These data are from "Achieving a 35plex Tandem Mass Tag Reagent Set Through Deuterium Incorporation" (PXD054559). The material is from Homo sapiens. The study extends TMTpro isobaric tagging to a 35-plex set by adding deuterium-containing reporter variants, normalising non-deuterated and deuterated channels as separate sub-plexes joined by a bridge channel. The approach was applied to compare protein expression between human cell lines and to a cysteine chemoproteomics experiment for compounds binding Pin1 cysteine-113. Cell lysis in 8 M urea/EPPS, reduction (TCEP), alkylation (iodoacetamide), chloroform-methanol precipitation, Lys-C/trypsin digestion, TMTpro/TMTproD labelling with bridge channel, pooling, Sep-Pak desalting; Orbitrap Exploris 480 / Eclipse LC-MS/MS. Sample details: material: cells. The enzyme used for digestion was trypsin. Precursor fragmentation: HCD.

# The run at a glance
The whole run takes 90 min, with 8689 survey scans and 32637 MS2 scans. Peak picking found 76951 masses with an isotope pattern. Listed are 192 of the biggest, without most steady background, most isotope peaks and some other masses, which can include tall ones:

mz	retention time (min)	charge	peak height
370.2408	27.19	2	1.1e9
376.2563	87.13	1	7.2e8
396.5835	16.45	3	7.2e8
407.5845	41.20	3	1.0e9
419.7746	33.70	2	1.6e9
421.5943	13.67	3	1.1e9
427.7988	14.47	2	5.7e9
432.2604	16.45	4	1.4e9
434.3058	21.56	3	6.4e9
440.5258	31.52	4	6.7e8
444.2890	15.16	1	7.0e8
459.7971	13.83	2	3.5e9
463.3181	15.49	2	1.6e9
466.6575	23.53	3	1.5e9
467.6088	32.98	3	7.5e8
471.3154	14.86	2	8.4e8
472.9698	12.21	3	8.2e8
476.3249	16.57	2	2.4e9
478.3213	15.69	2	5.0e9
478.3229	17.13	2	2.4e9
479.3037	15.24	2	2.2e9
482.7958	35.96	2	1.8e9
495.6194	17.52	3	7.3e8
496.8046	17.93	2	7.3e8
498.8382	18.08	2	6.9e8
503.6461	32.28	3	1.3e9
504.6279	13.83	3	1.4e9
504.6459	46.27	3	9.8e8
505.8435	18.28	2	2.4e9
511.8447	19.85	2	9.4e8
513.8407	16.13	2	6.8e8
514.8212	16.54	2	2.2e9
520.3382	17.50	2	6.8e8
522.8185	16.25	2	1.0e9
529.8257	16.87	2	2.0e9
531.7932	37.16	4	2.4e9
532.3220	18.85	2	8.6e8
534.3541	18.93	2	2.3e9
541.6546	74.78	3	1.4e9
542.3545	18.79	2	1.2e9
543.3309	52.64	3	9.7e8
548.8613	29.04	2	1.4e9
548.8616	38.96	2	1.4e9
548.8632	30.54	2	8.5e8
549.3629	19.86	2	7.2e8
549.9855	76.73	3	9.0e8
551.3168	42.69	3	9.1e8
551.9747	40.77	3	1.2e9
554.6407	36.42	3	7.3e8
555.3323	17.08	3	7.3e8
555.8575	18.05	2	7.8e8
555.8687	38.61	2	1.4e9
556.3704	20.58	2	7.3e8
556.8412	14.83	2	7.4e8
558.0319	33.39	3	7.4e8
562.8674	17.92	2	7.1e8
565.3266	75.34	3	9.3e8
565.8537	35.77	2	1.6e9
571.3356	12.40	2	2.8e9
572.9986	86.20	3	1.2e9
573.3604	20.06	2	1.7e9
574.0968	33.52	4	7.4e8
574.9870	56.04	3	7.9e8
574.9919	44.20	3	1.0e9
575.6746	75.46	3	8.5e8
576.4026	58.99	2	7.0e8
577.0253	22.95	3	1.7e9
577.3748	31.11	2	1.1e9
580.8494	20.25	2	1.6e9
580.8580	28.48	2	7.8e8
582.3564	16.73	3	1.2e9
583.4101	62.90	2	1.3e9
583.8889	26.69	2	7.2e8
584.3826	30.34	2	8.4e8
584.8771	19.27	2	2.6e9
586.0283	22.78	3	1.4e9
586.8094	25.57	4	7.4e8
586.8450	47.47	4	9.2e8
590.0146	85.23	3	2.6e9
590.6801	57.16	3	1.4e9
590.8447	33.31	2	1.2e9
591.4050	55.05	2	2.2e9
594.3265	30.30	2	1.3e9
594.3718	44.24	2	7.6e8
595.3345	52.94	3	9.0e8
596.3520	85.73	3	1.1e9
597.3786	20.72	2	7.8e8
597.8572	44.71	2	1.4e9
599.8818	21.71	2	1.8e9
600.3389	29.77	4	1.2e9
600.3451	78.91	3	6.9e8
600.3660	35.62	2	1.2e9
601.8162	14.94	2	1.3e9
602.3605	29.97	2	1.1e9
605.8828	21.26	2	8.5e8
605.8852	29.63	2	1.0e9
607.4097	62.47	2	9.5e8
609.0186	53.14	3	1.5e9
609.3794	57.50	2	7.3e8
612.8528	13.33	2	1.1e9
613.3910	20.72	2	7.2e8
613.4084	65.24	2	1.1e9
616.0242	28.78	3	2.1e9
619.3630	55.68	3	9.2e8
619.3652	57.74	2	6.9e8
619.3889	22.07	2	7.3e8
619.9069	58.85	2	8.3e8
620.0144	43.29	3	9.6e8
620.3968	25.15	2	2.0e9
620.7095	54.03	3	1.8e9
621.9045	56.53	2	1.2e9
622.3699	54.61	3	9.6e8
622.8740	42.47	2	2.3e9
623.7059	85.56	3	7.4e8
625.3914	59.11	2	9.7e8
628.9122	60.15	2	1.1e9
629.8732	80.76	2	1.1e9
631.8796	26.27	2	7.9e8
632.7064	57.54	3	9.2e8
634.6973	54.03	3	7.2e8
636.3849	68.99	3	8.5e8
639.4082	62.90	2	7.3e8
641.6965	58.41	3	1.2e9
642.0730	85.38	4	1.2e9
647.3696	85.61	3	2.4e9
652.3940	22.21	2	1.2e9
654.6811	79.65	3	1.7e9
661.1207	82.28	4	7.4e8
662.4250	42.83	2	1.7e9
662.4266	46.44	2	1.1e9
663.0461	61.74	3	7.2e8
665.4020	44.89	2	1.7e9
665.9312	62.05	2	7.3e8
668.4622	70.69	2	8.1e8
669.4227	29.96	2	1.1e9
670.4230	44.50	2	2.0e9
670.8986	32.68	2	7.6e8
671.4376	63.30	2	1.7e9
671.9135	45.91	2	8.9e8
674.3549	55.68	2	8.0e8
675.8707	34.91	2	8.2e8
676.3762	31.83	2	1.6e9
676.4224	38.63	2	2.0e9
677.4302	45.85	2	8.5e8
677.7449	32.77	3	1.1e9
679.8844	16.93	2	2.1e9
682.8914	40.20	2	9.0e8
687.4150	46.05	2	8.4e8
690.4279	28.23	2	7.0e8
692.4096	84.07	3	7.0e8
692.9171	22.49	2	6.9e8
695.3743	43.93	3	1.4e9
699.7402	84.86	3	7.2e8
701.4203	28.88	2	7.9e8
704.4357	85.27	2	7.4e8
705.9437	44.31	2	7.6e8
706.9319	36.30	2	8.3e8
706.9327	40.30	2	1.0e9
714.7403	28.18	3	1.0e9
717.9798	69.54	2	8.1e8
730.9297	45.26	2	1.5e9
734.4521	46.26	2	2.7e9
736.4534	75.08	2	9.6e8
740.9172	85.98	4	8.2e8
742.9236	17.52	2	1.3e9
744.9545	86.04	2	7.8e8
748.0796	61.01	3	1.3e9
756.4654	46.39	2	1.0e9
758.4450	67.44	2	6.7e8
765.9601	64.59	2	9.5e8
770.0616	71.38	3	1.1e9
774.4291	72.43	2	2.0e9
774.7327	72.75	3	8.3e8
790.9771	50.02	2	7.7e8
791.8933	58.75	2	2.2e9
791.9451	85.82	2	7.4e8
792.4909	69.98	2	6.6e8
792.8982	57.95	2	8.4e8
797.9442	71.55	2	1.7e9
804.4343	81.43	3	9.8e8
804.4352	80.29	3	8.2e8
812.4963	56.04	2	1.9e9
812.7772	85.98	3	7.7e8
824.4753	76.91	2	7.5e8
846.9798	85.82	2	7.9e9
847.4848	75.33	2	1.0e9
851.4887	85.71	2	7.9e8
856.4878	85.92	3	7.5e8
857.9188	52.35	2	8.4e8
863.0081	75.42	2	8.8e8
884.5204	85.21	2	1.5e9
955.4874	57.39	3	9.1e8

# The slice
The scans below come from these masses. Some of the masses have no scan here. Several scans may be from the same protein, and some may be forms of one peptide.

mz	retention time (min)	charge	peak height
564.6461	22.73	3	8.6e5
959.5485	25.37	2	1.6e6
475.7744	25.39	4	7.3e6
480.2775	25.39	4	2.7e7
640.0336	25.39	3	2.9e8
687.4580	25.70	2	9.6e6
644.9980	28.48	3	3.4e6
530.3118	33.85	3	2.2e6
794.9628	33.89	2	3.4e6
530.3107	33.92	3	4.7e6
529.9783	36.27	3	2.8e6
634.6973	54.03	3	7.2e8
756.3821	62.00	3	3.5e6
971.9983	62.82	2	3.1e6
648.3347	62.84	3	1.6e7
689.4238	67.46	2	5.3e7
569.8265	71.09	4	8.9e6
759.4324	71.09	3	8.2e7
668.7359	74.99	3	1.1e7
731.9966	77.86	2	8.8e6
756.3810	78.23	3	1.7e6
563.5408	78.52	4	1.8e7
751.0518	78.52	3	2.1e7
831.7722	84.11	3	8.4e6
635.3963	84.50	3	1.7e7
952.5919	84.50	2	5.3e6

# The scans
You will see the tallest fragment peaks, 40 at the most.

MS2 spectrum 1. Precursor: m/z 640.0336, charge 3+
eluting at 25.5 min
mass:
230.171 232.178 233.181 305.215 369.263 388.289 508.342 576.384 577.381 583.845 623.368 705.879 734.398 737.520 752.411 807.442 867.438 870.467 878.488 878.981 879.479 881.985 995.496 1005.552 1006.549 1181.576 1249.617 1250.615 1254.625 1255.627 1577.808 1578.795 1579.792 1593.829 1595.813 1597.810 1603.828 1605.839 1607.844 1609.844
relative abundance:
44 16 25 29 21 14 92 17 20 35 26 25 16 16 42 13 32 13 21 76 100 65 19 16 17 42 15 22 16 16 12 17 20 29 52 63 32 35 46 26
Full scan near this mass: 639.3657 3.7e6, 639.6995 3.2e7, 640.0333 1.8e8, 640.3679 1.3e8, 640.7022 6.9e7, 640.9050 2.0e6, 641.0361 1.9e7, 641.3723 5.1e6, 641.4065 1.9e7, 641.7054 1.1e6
Proposed peptide: (+304.21)-K(+304.21)WQDEDGK(+304.21)
Certainty: 0.99
Source protein: Large ribosomal subunit protein uL3 (RPL3, P39023)
What each peak is: {"cleaved tag": 305.215, "b1++": 369.263, "y2": 508.342, "b4++": 583.845, "y3": 623.368, "b6++": 705.879, "y4-H2O": 734.398, "b1": 737.520, "y4": 752.411, "y5": 867.438, "y6": 995.496, "y7": 1181.576}

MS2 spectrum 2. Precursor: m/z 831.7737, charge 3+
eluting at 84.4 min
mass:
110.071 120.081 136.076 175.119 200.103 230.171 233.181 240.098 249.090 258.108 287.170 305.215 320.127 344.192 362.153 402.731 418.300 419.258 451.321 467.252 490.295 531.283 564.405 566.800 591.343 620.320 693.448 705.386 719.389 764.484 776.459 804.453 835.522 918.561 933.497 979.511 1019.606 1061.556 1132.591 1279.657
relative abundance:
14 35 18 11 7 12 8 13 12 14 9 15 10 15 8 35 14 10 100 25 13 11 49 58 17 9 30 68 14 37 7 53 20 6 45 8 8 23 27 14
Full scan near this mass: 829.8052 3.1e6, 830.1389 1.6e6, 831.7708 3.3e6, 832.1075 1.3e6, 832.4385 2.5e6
Proposed peptide: (+304.21)-NATNVEQAFMTM(+15.99)AAEIK(+304.21)
Certainty: 0.55
Next best: (+304.21)-NATNVEQAFM(+15.99)TMAAEIK(+304.21), 0.40
Source protein: Ras-related protein Rab-1B (RAB1B, Q9H0U4) (or a close relative)
What each peak is (first sequence): {"imm F": 120.081, "int. QA": 200.103, "int. EQ-H2O": 240.098, "int. TM(+15.99)": 249.090, "int. EQ": 258.108, "cleaved tag": 305.215, "int. TM(+15.99)A": 320.127, "b1": 419.258, "y1": 451.321, "b2": 490.295, "y2": 564.405, "b3": 591.343, "y3": 693.448, "b4": 705.386, "y4": 764.484, "a5": 776.459, "b5": 804.453, "y5": 835.522, "y6-CH4SO": 918.561, "b6": 933.497, "y7-CH4SO": 1019.606, "b7": 1061.556, "b8": 1132.591, "b9": 1279.657}

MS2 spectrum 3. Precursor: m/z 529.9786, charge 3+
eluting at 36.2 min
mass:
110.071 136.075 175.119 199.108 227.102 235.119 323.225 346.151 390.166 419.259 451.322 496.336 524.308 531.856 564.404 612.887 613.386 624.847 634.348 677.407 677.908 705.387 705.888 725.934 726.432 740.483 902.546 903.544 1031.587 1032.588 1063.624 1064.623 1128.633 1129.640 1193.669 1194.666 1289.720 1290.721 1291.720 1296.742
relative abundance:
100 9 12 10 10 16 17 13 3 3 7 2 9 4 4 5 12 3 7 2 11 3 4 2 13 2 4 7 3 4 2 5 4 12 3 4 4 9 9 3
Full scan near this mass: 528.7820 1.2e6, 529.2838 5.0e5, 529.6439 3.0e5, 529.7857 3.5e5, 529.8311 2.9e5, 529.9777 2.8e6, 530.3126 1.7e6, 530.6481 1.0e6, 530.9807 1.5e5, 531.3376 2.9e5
Proposed peptide: unknown

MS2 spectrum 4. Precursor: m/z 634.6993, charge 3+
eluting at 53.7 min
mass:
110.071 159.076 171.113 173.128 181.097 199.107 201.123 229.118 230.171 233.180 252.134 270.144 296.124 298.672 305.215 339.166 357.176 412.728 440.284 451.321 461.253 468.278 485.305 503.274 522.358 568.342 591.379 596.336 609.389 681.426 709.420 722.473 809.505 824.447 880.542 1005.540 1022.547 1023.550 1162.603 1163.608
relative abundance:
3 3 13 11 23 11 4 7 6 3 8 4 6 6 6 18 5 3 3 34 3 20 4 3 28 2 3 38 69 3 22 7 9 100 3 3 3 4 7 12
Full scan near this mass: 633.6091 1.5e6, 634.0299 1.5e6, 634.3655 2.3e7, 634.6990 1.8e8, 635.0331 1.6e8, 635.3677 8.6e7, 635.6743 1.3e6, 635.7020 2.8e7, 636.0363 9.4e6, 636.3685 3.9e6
Proposed peptide: (+304.21)-YQLDPTASISAK(+304.21)
Certainty: 0.99
Source protein: Non-selective voltage-gated ion channel VDAC2 (VDAC2, P45880)
What each peak is: {"int. AS": 159.076, "int. PT-CO": 171.113, "int. SI-CO": 173.128, "int. PT-H2O": 181.097, "int. PT": 199.107, "int. SI": 201.123, "int. LD": 229.118, "int. PTA-H2O": 252.134, "int. PTA": 270.144, "cleaved tag": 305.215, "int. QLD": 357.176, "a1": 440.284, "y1": 451.321, "b1": 468.278, "y2": 522.358, "a2": 568.342, "y3-H2O": 591.379, "b2": 596.336, "y3": 609.389, "a3": 681.426, "b3": 709.420, "y4": 722.473, "y5": 809.505, "b4": 824.447, "y6": 880.542, "b6": 1022.547, "b8-H2O": 1162.603}

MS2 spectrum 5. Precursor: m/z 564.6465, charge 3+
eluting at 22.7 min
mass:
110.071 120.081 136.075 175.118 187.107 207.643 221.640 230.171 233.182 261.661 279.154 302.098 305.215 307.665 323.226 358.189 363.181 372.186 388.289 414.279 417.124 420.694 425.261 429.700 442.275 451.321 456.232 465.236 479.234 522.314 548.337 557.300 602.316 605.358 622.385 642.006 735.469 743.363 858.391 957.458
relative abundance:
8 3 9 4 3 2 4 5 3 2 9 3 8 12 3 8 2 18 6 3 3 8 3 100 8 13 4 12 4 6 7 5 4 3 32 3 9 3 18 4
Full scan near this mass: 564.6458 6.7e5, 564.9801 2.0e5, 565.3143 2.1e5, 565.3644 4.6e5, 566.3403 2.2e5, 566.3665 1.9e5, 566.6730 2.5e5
Proposed peptide: (+304.21)-HDGEDVLGNK(+304.21)
Certainty: 0.99
Source protein: Bifunctional 3'-5' exonuclease/ATP-dependent helicase WRN (WRN, Q14191)
What each peak is: {"imm H": 110.071, "b1++": 221.640, "b2++": 279.154, "int. DGE": 302.098, "cleaved tag": 305.215, "b3++": 307.665, "b4-H2O++": 363.181, "b4++": 372.186, "a1": 414.279, "int. DGED": 417.124, "b5-H2O++": 420.694, "b5++": 429.700, "b1": 442.275, "y1": 451.321, "b6++": 479.234, "y2-NH3": 548.337, "b2": 557.300, "y3-NH3": 605.358, "y3": 622.385, "y4": 735.469, "b4": 743.363, "b5": 858.391, "b6": 957.458}

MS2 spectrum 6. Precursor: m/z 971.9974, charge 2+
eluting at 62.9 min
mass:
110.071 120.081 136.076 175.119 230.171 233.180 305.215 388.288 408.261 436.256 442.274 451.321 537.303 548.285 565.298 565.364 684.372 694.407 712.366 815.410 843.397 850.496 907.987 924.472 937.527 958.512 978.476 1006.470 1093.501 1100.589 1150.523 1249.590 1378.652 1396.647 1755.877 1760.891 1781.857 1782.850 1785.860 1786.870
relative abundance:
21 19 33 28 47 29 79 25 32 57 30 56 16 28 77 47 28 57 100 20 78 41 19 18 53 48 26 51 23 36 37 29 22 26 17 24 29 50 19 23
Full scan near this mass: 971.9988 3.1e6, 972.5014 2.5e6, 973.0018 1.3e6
Proposed peptide: (+304.21)-MEFMYSGVENK(+304.21)
Certainty: 0.99
Source protein: Integrator complex subunit 4 (INTS4, Q96HW7)
What each peak is: {"imm F": 120.081, "imm Y": 136.076, "cleaved tag": 305.215, "a1": 408.261, "b1": 436.256, "y1": 451.321, "a2": 537.303, "b2": 565.298, "y2": 565.364, "a3": 684.372, "y3": 694.407, "b3": 712.366, "y5": 850.496, "y6": 937.527, "a5": 978.476, "b5": 1006.470, "b6": 1093.501, "y7": 1100.589, "b7": 1150.523, "b8": 1249.590}

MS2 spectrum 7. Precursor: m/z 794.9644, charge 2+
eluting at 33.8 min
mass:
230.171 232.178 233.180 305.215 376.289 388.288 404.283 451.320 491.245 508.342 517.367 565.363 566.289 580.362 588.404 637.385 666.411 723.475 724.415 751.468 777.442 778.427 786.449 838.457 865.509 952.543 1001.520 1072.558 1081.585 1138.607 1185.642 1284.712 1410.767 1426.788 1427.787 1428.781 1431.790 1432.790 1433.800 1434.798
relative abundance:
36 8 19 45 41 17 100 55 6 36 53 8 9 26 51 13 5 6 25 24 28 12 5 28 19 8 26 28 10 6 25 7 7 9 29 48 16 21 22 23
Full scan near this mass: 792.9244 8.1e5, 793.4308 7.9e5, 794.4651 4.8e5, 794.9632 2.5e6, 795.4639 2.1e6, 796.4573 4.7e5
Proposed peptide: (+304.21)-VIAYNSEGK(+304.21)
Certainty: 0.99
Source protein: Fibronectin type-III domain-containing protein 3A (FNDC3A, Q9Y2H6)
What each peak is: {"cleaved tag": 305.215, "a1": 376.289, "b1": 404.283, "y1": 451.320, "y2": 508.342, "b2": 517.367, "b3": 588.404, "y3": 637.385, "a4": 723.475, "y4": 724.415, "b4": 751.468, "prec-NH3++": 786.449, "y5": 838.457, "b5": 865.509, "b6": 952.543, "y6": 1001.520, "y7": 1072.558, "b7": 1081.585, "b8": 1138.607, "y8": 1185.642}

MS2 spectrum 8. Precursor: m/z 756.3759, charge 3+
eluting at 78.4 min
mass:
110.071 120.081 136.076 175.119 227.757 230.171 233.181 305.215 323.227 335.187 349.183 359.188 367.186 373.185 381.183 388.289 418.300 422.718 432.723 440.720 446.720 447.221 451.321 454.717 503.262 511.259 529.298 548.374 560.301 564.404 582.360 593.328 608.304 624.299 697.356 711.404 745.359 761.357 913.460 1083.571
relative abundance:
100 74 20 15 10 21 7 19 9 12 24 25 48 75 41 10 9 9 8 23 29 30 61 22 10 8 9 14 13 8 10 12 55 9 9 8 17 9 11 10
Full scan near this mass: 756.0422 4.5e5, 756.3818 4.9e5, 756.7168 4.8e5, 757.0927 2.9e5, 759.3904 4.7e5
Proposed peptide: (+304.21)-GM(+15.99)DHFLYGLSDEMK(+304.21)
Certainty: 0.90
Source protein: Presequence protease, mitochondrial (PITRM1, Q5JRX3)
What each peak is: {"imm H": 110.071, "imm F": 120.081, "imm Y": 136.076, "cleaved tag": 305.215, "b4++": 381.183, "y1": 451.321, "b5++": 454.717, "b6++": 511.259, "b3-CH4SO": 560.301, "y2": 582.360, "b3": 624.299, "b4-CH4SO": 697.356, "y3": 711.404, "b4": 761.357, "y5": 913.460, "y7": 1083.571}

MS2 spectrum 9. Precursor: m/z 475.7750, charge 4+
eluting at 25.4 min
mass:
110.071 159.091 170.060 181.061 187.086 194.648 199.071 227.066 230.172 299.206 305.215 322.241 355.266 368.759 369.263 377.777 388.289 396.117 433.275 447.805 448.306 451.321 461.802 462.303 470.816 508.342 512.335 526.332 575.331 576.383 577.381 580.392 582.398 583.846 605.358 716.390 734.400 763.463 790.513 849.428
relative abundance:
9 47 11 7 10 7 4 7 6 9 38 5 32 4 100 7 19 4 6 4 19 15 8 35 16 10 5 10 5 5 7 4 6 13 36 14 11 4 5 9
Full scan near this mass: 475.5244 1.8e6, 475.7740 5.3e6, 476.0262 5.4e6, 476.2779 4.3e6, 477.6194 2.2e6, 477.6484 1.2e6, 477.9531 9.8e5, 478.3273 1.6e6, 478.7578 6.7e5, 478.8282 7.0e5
Against scan 1, the neutral mass is about 18.01 Da lighter. The peaks in common include that scan's b1++, b4++ and y2. Moved by the same mass: that scan's y3 to 605.358, y4 to 734.400, y5 to 849.428.
Proposed peptide: (+304.21)-K(+304.21)WQDED(-18.01)GK(+304.21)
Certainty: 0.85
Next best: (+304.21)-K(+304.21)WQDE(-18.01)DGK(+304.21), 0.05
Source protein: Large ribosomal subunit protein uL3 (RPL3, P39023)
What each peak is (first sequence): {"imm W": 159.091, "int. ED(-18.01)-CO": 199.071, "int. ED(-18.01)": 227.066, "cleaved tag": 305.215, "b1++": 369.263, "y1": 451.321, "b2++": 462.303, "y2": 508.342, "b3++": 526.332, "b4-NH3++": 575.331, "b4++": 583.846, "y3": 605.358, "y4-H2O": 716.390, "y4": 734.400, "y5": 849.428}

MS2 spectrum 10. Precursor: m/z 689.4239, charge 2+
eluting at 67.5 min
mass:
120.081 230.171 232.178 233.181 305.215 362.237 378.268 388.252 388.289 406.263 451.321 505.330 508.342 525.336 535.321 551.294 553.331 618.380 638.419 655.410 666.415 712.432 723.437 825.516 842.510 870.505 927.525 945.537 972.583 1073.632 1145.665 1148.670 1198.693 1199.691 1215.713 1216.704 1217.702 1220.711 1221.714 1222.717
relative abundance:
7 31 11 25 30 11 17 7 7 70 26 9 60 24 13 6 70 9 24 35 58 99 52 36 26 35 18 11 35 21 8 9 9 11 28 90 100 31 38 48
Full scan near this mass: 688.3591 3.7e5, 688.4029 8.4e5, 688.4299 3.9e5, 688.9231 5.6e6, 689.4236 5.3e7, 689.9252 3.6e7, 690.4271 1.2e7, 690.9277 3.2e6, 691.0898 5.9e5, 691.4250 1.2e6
Proposed peptide: (+304.21)-TVLHDGK(+304.21)
Certainty: 0.55
Source protein: Extracellular matrix organizing protein FRAS1 (FRAS1, Q86XX4), if the peptide is right
What each peak is: {"cleaved tag": 305.215, "a1": 378.268, "b1": 406.263, "y1": 451.321, "b2": 505.330, "y2": 508.342, "a5": 842.510, "b5": 870.505, "b6": 927.525, "y6": 972.583}

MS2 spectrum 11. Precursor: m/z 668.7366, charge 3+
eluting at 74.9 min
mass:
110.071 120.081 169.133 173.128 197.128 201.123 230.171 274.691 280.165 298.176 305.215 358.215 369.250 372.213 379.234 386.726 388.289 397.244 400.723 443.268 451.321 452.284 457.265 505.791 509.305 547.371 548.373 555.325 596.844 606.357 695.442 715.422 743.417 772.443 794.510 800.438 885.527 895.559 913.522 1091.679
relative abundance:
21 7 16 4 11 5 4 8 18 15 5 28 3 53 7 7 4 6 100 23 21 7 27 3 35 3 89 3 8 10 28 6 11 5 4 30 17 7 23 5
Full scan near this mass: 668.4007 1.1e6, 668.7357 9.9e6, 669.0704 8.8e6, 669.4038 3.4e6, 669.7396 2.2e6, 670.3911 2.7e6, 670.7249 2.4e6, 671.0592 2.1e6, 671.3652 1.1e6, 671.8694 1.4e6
Proposed peptide: (+304.21)-FGPHGIPVTVFPK(+304.21)
Certainty: 0.99
Source protein: PWWP domain-containing protein 2A (PWWP2A, Q96N64)
What each peak is: {"imm H": 110.071, "imm F": 120.081, "int. PV-CO": 169.133, "int. VT-CO": 173.128, "int. PV": 197.128, "int. VT": 201.123, "y2++": 274.691, "int. PVT-H2O": 280.165, "int. PVT": 298.176, "cleaved tag": 305.215, "b4++": 372.213, "int. PVTV": 397.244, "b5++": 400.723, "y1": 451.321, "b1": 452.284, "b6++": 457.265, "b7++": 505.791, "b2": 509.305, "y2": 548.373, "b8++": 555.325, "b9-H2O++": 596.844, "b3": 606.357, "y3": 695.442, "a4": 715.422, "b4": 743.417, "a5": 772.443, "y4": 794.510, "b5": 800.438, "a6": 885.527, "y5": 895.559, "b6": 913.522, "y7": 1091.679}

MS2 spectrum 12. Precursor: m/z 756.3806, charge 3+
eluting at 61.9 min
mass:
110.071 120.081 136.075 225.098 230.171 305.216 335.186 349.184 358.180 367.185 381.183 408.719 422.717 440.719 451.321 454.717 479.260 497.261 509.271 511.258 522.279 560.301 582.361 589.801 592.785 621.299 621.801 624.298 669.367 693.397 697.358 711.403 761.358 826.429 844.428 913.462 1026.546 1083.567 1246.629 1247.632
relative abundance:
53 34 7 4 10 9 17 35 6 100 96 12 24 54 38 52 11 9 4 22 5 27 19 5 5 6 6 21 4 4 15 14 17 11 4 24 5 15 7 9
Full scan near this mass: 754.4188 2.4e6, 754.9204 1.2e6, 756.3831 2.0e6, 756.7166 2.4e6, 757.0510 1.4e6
Same precursor as scan 8, but 17 min earlier. Recurring here: that scan's b4++, b5++, b6++, y1, y2, y3, y5 and y7.
Proposed peptide: (+304.21)-GM(+15.99)DHFLYGLSDEMK(+304.21)
Certainty: 0.99
Source protein: Presequence protease, mitochondrial (PITRM1, Q5JRX3)
What each peak is: {"imm H": 110.071, "imm F": 120.081, "imm Y": 136.075, "cleaved tag": 305.216, "b4++": 381.183, "y1": 451.321, "b5++": 454.717, "b2": 509.271, "b6++": 511.258, "b3-CH4SO": 560.301, "y2": 582.361, "b7++": 592.785, "b8++": 621.299, "b8++ isotope": 621.801, "b3": 624.298, "y3-H2O": 693.397, "b4-CH4SO": 697.358, "y3": 711.403, "b4": 761.358, "y4": 826.429, "b5-CH4SO": 844.428, "y5": 913.462, "y6": 1026.546, "y7": 1083.567, "y8": 1246.629, "y8 isotope": 1247.632}

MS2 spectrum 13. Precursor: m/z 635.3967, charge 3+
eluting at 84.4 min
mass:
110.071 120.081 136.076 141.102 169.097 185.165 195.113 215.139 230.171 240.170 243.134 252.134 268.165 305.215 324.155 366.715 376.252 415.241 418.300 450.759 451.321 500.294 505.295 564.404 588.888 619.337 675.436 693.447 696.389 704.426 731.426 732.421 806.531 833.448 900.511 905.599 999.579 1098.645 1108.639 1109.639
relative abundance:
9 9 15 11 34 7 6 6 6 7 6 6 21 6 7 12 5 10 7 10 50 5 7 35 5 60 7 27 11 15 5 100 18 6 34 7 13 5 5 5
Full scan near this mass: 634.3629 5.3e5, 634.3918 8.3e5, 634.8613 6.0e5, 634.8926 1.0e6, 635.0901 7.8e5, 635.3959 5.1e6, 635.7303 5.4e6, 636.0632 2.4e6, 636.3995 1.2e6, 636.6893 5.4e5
Proposed peptide: (+304.21)-AENIPAVVIEIK(+304.21)
Certainty: 0.99
Source protein: Proton-coupled zinc antiporter SLC30A1 (SLC30A1, Q9Y6M5)
What each peak is: {"int. PA-CO": 141.102, "int. PA": 169.097, "int. IE-CO": 215.139, "int. IE": 243.134, "int. PAV": 268.165, "cleaved tag": 305.215, "b1": 376.252, "y1": 451.321, "b2": 505.295, "y2": 564.404, "b3": 619.337, "y3-H2O": 675.436, "y3": 693.447, "a4": 704.426, "b4": 732.421, "y4": 806.531, "b6": 900.511, "y5": 905.599, "b7": 999.579, "b8": 1098.645}

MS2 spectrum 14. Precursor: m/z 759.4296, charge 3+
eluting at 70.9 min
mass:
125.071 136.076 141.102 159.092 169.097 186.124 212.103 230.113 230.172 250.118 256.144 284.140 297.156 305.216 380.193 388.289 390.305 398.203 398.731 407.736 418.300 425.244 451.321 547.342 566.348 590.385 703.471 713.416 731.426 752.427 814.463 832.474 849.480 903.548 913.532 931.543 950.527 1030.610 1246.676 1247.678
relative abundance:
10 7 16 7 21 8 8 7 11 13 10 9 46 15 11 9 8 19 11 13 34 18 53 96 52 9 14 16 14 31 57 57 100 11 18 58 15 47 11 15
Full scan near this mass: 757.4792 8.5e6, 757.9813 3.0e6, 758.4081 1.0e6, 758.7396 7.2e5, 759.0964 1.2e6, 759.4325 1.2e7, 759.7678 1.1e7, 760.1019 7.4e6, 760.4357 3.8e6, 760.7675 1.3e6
Proposed peptide: (+304.21)-IEPSTVVPAQTPWDK(+304.21)
Certainty: 0.99
Source protein: Presequence protease, mitochondrial (PITRM1, Q5JRX3)
What each peak is: {"int. PA-CO": 141.102, "imm W": 159.092, "int. PA": 169.097, "int. QT-H2O": 212.103, "int. QT": 230.113, "int. PW-CO": 256.144, "int. PW": 284.140, "int. PAQ": 297.156, "cleaved tag": 305.216, "a1": 390.305, "int. PAQT": 398.203, "b1": 418.300, "y4++": 425.244, "y1": 451.321, "b2": 547.342, "y2": 566.348, "b4-H2O": 713.416, "b4": 731.426, "y3": 752.427, "b5-H2O": 814.463, "b5": 832.474, "y4": 849.480, "a6": 903.548, "b6-H2O": 913.532, "b6": 931.543, "y5": 950.527, "b7": 1030.610, "y8": 1246.676, "y8 isotope": 1247.678}

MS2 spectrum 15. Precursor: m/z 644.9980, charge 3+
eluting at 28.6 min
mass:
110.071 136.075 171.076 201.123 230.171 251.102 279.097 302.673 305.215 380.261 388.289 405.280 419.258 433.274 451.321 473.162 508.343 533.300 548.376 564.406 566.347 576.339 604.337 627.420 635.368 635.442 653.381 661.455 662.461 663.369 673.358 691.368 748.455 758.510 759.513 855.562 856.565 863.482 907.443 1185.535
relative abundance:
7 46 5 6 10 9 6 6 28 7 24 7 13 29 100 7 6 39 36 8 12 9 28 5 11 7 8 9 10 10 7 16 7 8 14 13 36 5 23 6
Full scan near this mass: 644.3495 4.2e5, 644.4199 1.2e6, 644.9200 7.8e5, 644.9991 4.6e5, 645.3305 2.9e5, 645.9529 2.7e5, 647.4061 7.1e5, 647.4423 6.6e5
Proposed peptide: (+304.21)-NNASTDYDLS(-18.01)DK(+304.21)
Certainty: 0.75
Source protein: Large ribosomal subunit protein uL3 (RPL3, P39023), if the peptide is right
What each peak is: {"imm Y": 136.075, "int. DY-CO": 251.102, "int. DY": 279.097, "cleaved tag": 305.215, "b1": 419.258, "y1": 451.321, "b2": 533.300, "y2": 566.347, "a3": 576.339, "b3": 604.337, "y3": 635.368, "b4-H2O": 673.358, "b4": 691.368, "y4": 748.455, "y5": 863.482, "b6": 907.443, "b8": 1185.535}

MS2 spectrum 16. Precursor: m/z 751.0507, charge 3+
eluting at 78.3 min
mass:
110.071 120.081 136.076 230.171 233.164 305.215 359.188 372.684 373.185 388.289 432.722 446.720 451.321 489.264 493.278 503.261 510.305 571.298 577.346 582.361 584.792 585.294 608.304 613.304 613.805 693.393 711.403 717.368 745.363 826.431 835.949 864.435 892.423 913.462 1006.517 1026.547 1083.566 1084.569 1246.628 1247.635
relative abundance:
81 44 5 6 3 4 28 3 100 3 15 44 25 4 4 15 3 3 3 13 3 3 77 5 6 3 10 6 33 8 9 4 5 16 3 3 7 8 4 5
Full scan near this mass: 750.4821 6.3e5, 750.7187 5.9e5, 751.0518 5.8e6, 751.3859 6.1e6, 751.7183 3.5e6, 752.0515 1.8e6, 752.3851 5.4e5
Relative to scan 8, this peptide measures about 15.98 Da lighter. Recurring here: scan 8's y1, y2, y3, y5 and y7. Shifted by that mass, divided by the ion's charge: scan 8's b4++ to 373.185, b5++ to 446.720, b6++ to 503.261.
Proposed peptide: (+304.21)-GMDHFLYGLSDEMK(+304.21)
Certainty: 0.99
Source protein: Presequence protease, mitochondrial (PITRM1, Q5JRX3)
What each peak is: {"imm H": 110.071, "imm F": 120.081, "imm Y": 136.076, "cleaved tag": 305.215, "b4++": 373.185, "b5++": 446.720, "y1": 451.321, "b2": 493.278, "b6++": 503.261, "y2": 582.361, "b7++": 584.792, "b7++ isotope": 585.294, "b3": 608.304, "b8++": 613.304, "b8++ isotope": 613.805, "y3-H2O": 693.393, "y3": 711.403, "a4": 717.368, "b4": 745.363, "y4": 826.431, "y5": 913.462, "y6": 1026.547, "y7": 1083.566, "y7 isotope": 1084.569, "y8": 1246.628, "y8 isotope": 1247.635}

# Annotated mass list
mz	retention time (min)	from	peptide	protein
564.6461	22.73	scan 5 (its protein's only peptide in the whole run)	(+304.21)-HDGEDVLGNK(+304.21)	WRN (rests on one peptide)
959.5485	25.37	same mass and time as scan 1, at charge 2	(+304.21)-K(+304.21)WQDEDGK(+304.21)	RPL3
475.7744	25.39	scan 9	(+304.21)-K(+304.21)WQDED(-18.01)GK(+304.21) (site uncertain)	RPL3
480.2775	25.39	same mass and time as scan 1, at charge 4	(+304.21)-K(+304.21)WQDEDGK(+304.21)	RPL3
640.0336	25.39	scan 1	(+304.21)-K(+304.21)WQDEDGK(+304.21)	RPL3
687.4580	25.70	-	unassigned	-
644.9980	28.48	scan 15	(+304.21)-NNASTDYDLS(-18.01)DK(+304.21) (uncertain)	RPL3, if the peptide is right
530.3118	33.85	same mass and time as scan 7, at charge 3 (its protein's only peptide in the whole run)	(+304.21)-VIAYNSEGK(+304.21)	FNDC3A (rests on one peptide)
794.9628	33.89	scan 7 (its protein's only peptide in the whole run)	(+304.21)-VIAYNSEGK(+304.21)	FNDC3A (rests on one peptide)
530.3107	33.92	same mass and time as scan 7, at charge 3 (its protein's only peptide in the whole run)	(+304.21)-VIAYNSEGK(+304.21)	FNDC3A (rests on one peptide)
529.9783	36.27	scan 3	unassigned	-
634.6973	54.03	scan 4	(+304.21)-YQLDPTASISAK(+304.21)	VDAC2
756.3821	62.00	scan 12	(+304.21)-GM(+15.99)DHFLYGLSDEMK(+304.21)	PITRM1
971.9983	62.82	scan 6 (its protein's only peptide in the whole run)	(+304.21)-MEFMYSGVENK(+304.21)	INTS4 (rests on one peptide)
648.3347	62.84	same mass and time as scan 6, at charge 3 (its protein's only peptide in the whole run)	(+304.21)-MEFMYSGVENK(+304.21)	INTS4 (rests on one peptide)
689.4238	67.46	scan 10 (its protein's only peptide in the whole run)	(+304.21)-TVLHDGK(+304.21) (uncertain)	FRAS1, if the peptide is right (rests on one peptide)
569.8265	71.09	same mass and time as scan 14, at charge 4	(+304.21)-IEPSTVVPAQTPWDK(+304.21)	PITRM1
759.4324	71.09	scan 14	(+304.21)-IEPSTVVPAQTPWDK(+304.21)	PITRM1
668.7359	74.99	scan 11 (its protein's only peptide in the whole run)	(+304.21)-FGPHGIPVTVFPK(+304.21)	PWWP2A (rests on one peptide)
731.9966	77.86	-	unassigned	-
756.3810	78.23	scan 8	(+304.21)-GM(+15.99)DHFLYGLSDEMK(+304.21)	PITRM1
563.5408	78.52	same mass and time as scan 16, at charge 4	(+304.21)-GMDHFLYGLSDEMK(+304.21)	PITRM1
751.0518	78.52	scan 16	(+304.21)-GMDHFLYGLSDEMK(+304.21)	PITRM1
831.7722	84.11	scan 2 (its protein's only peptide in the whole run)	(+304.21)-NATNVEQAFMTM(+15.99)AAEIK(+304.21) (site uncertain)	RAB1B (or a close relative) (rests on one peptide)
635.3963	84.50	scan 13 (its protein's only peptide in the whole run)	(+304.21)-AENIPAVVIEIK(+304.21)	SLC30A1 (rests on one peptide)
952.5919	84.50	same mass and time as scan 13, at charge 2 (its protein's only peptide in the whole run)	(+304.21)-AENIPAVVIEIK(+304.21)	SLC30A1 (rests on one peptide)

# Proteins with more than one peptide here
- Scans 8, 12, 14 and 16: 2 peptides of Presequence protease, mitochondrial (PITRM1, Q5JRX3). These scans cover residues 291-305 and 973-986 of its 1037 residues.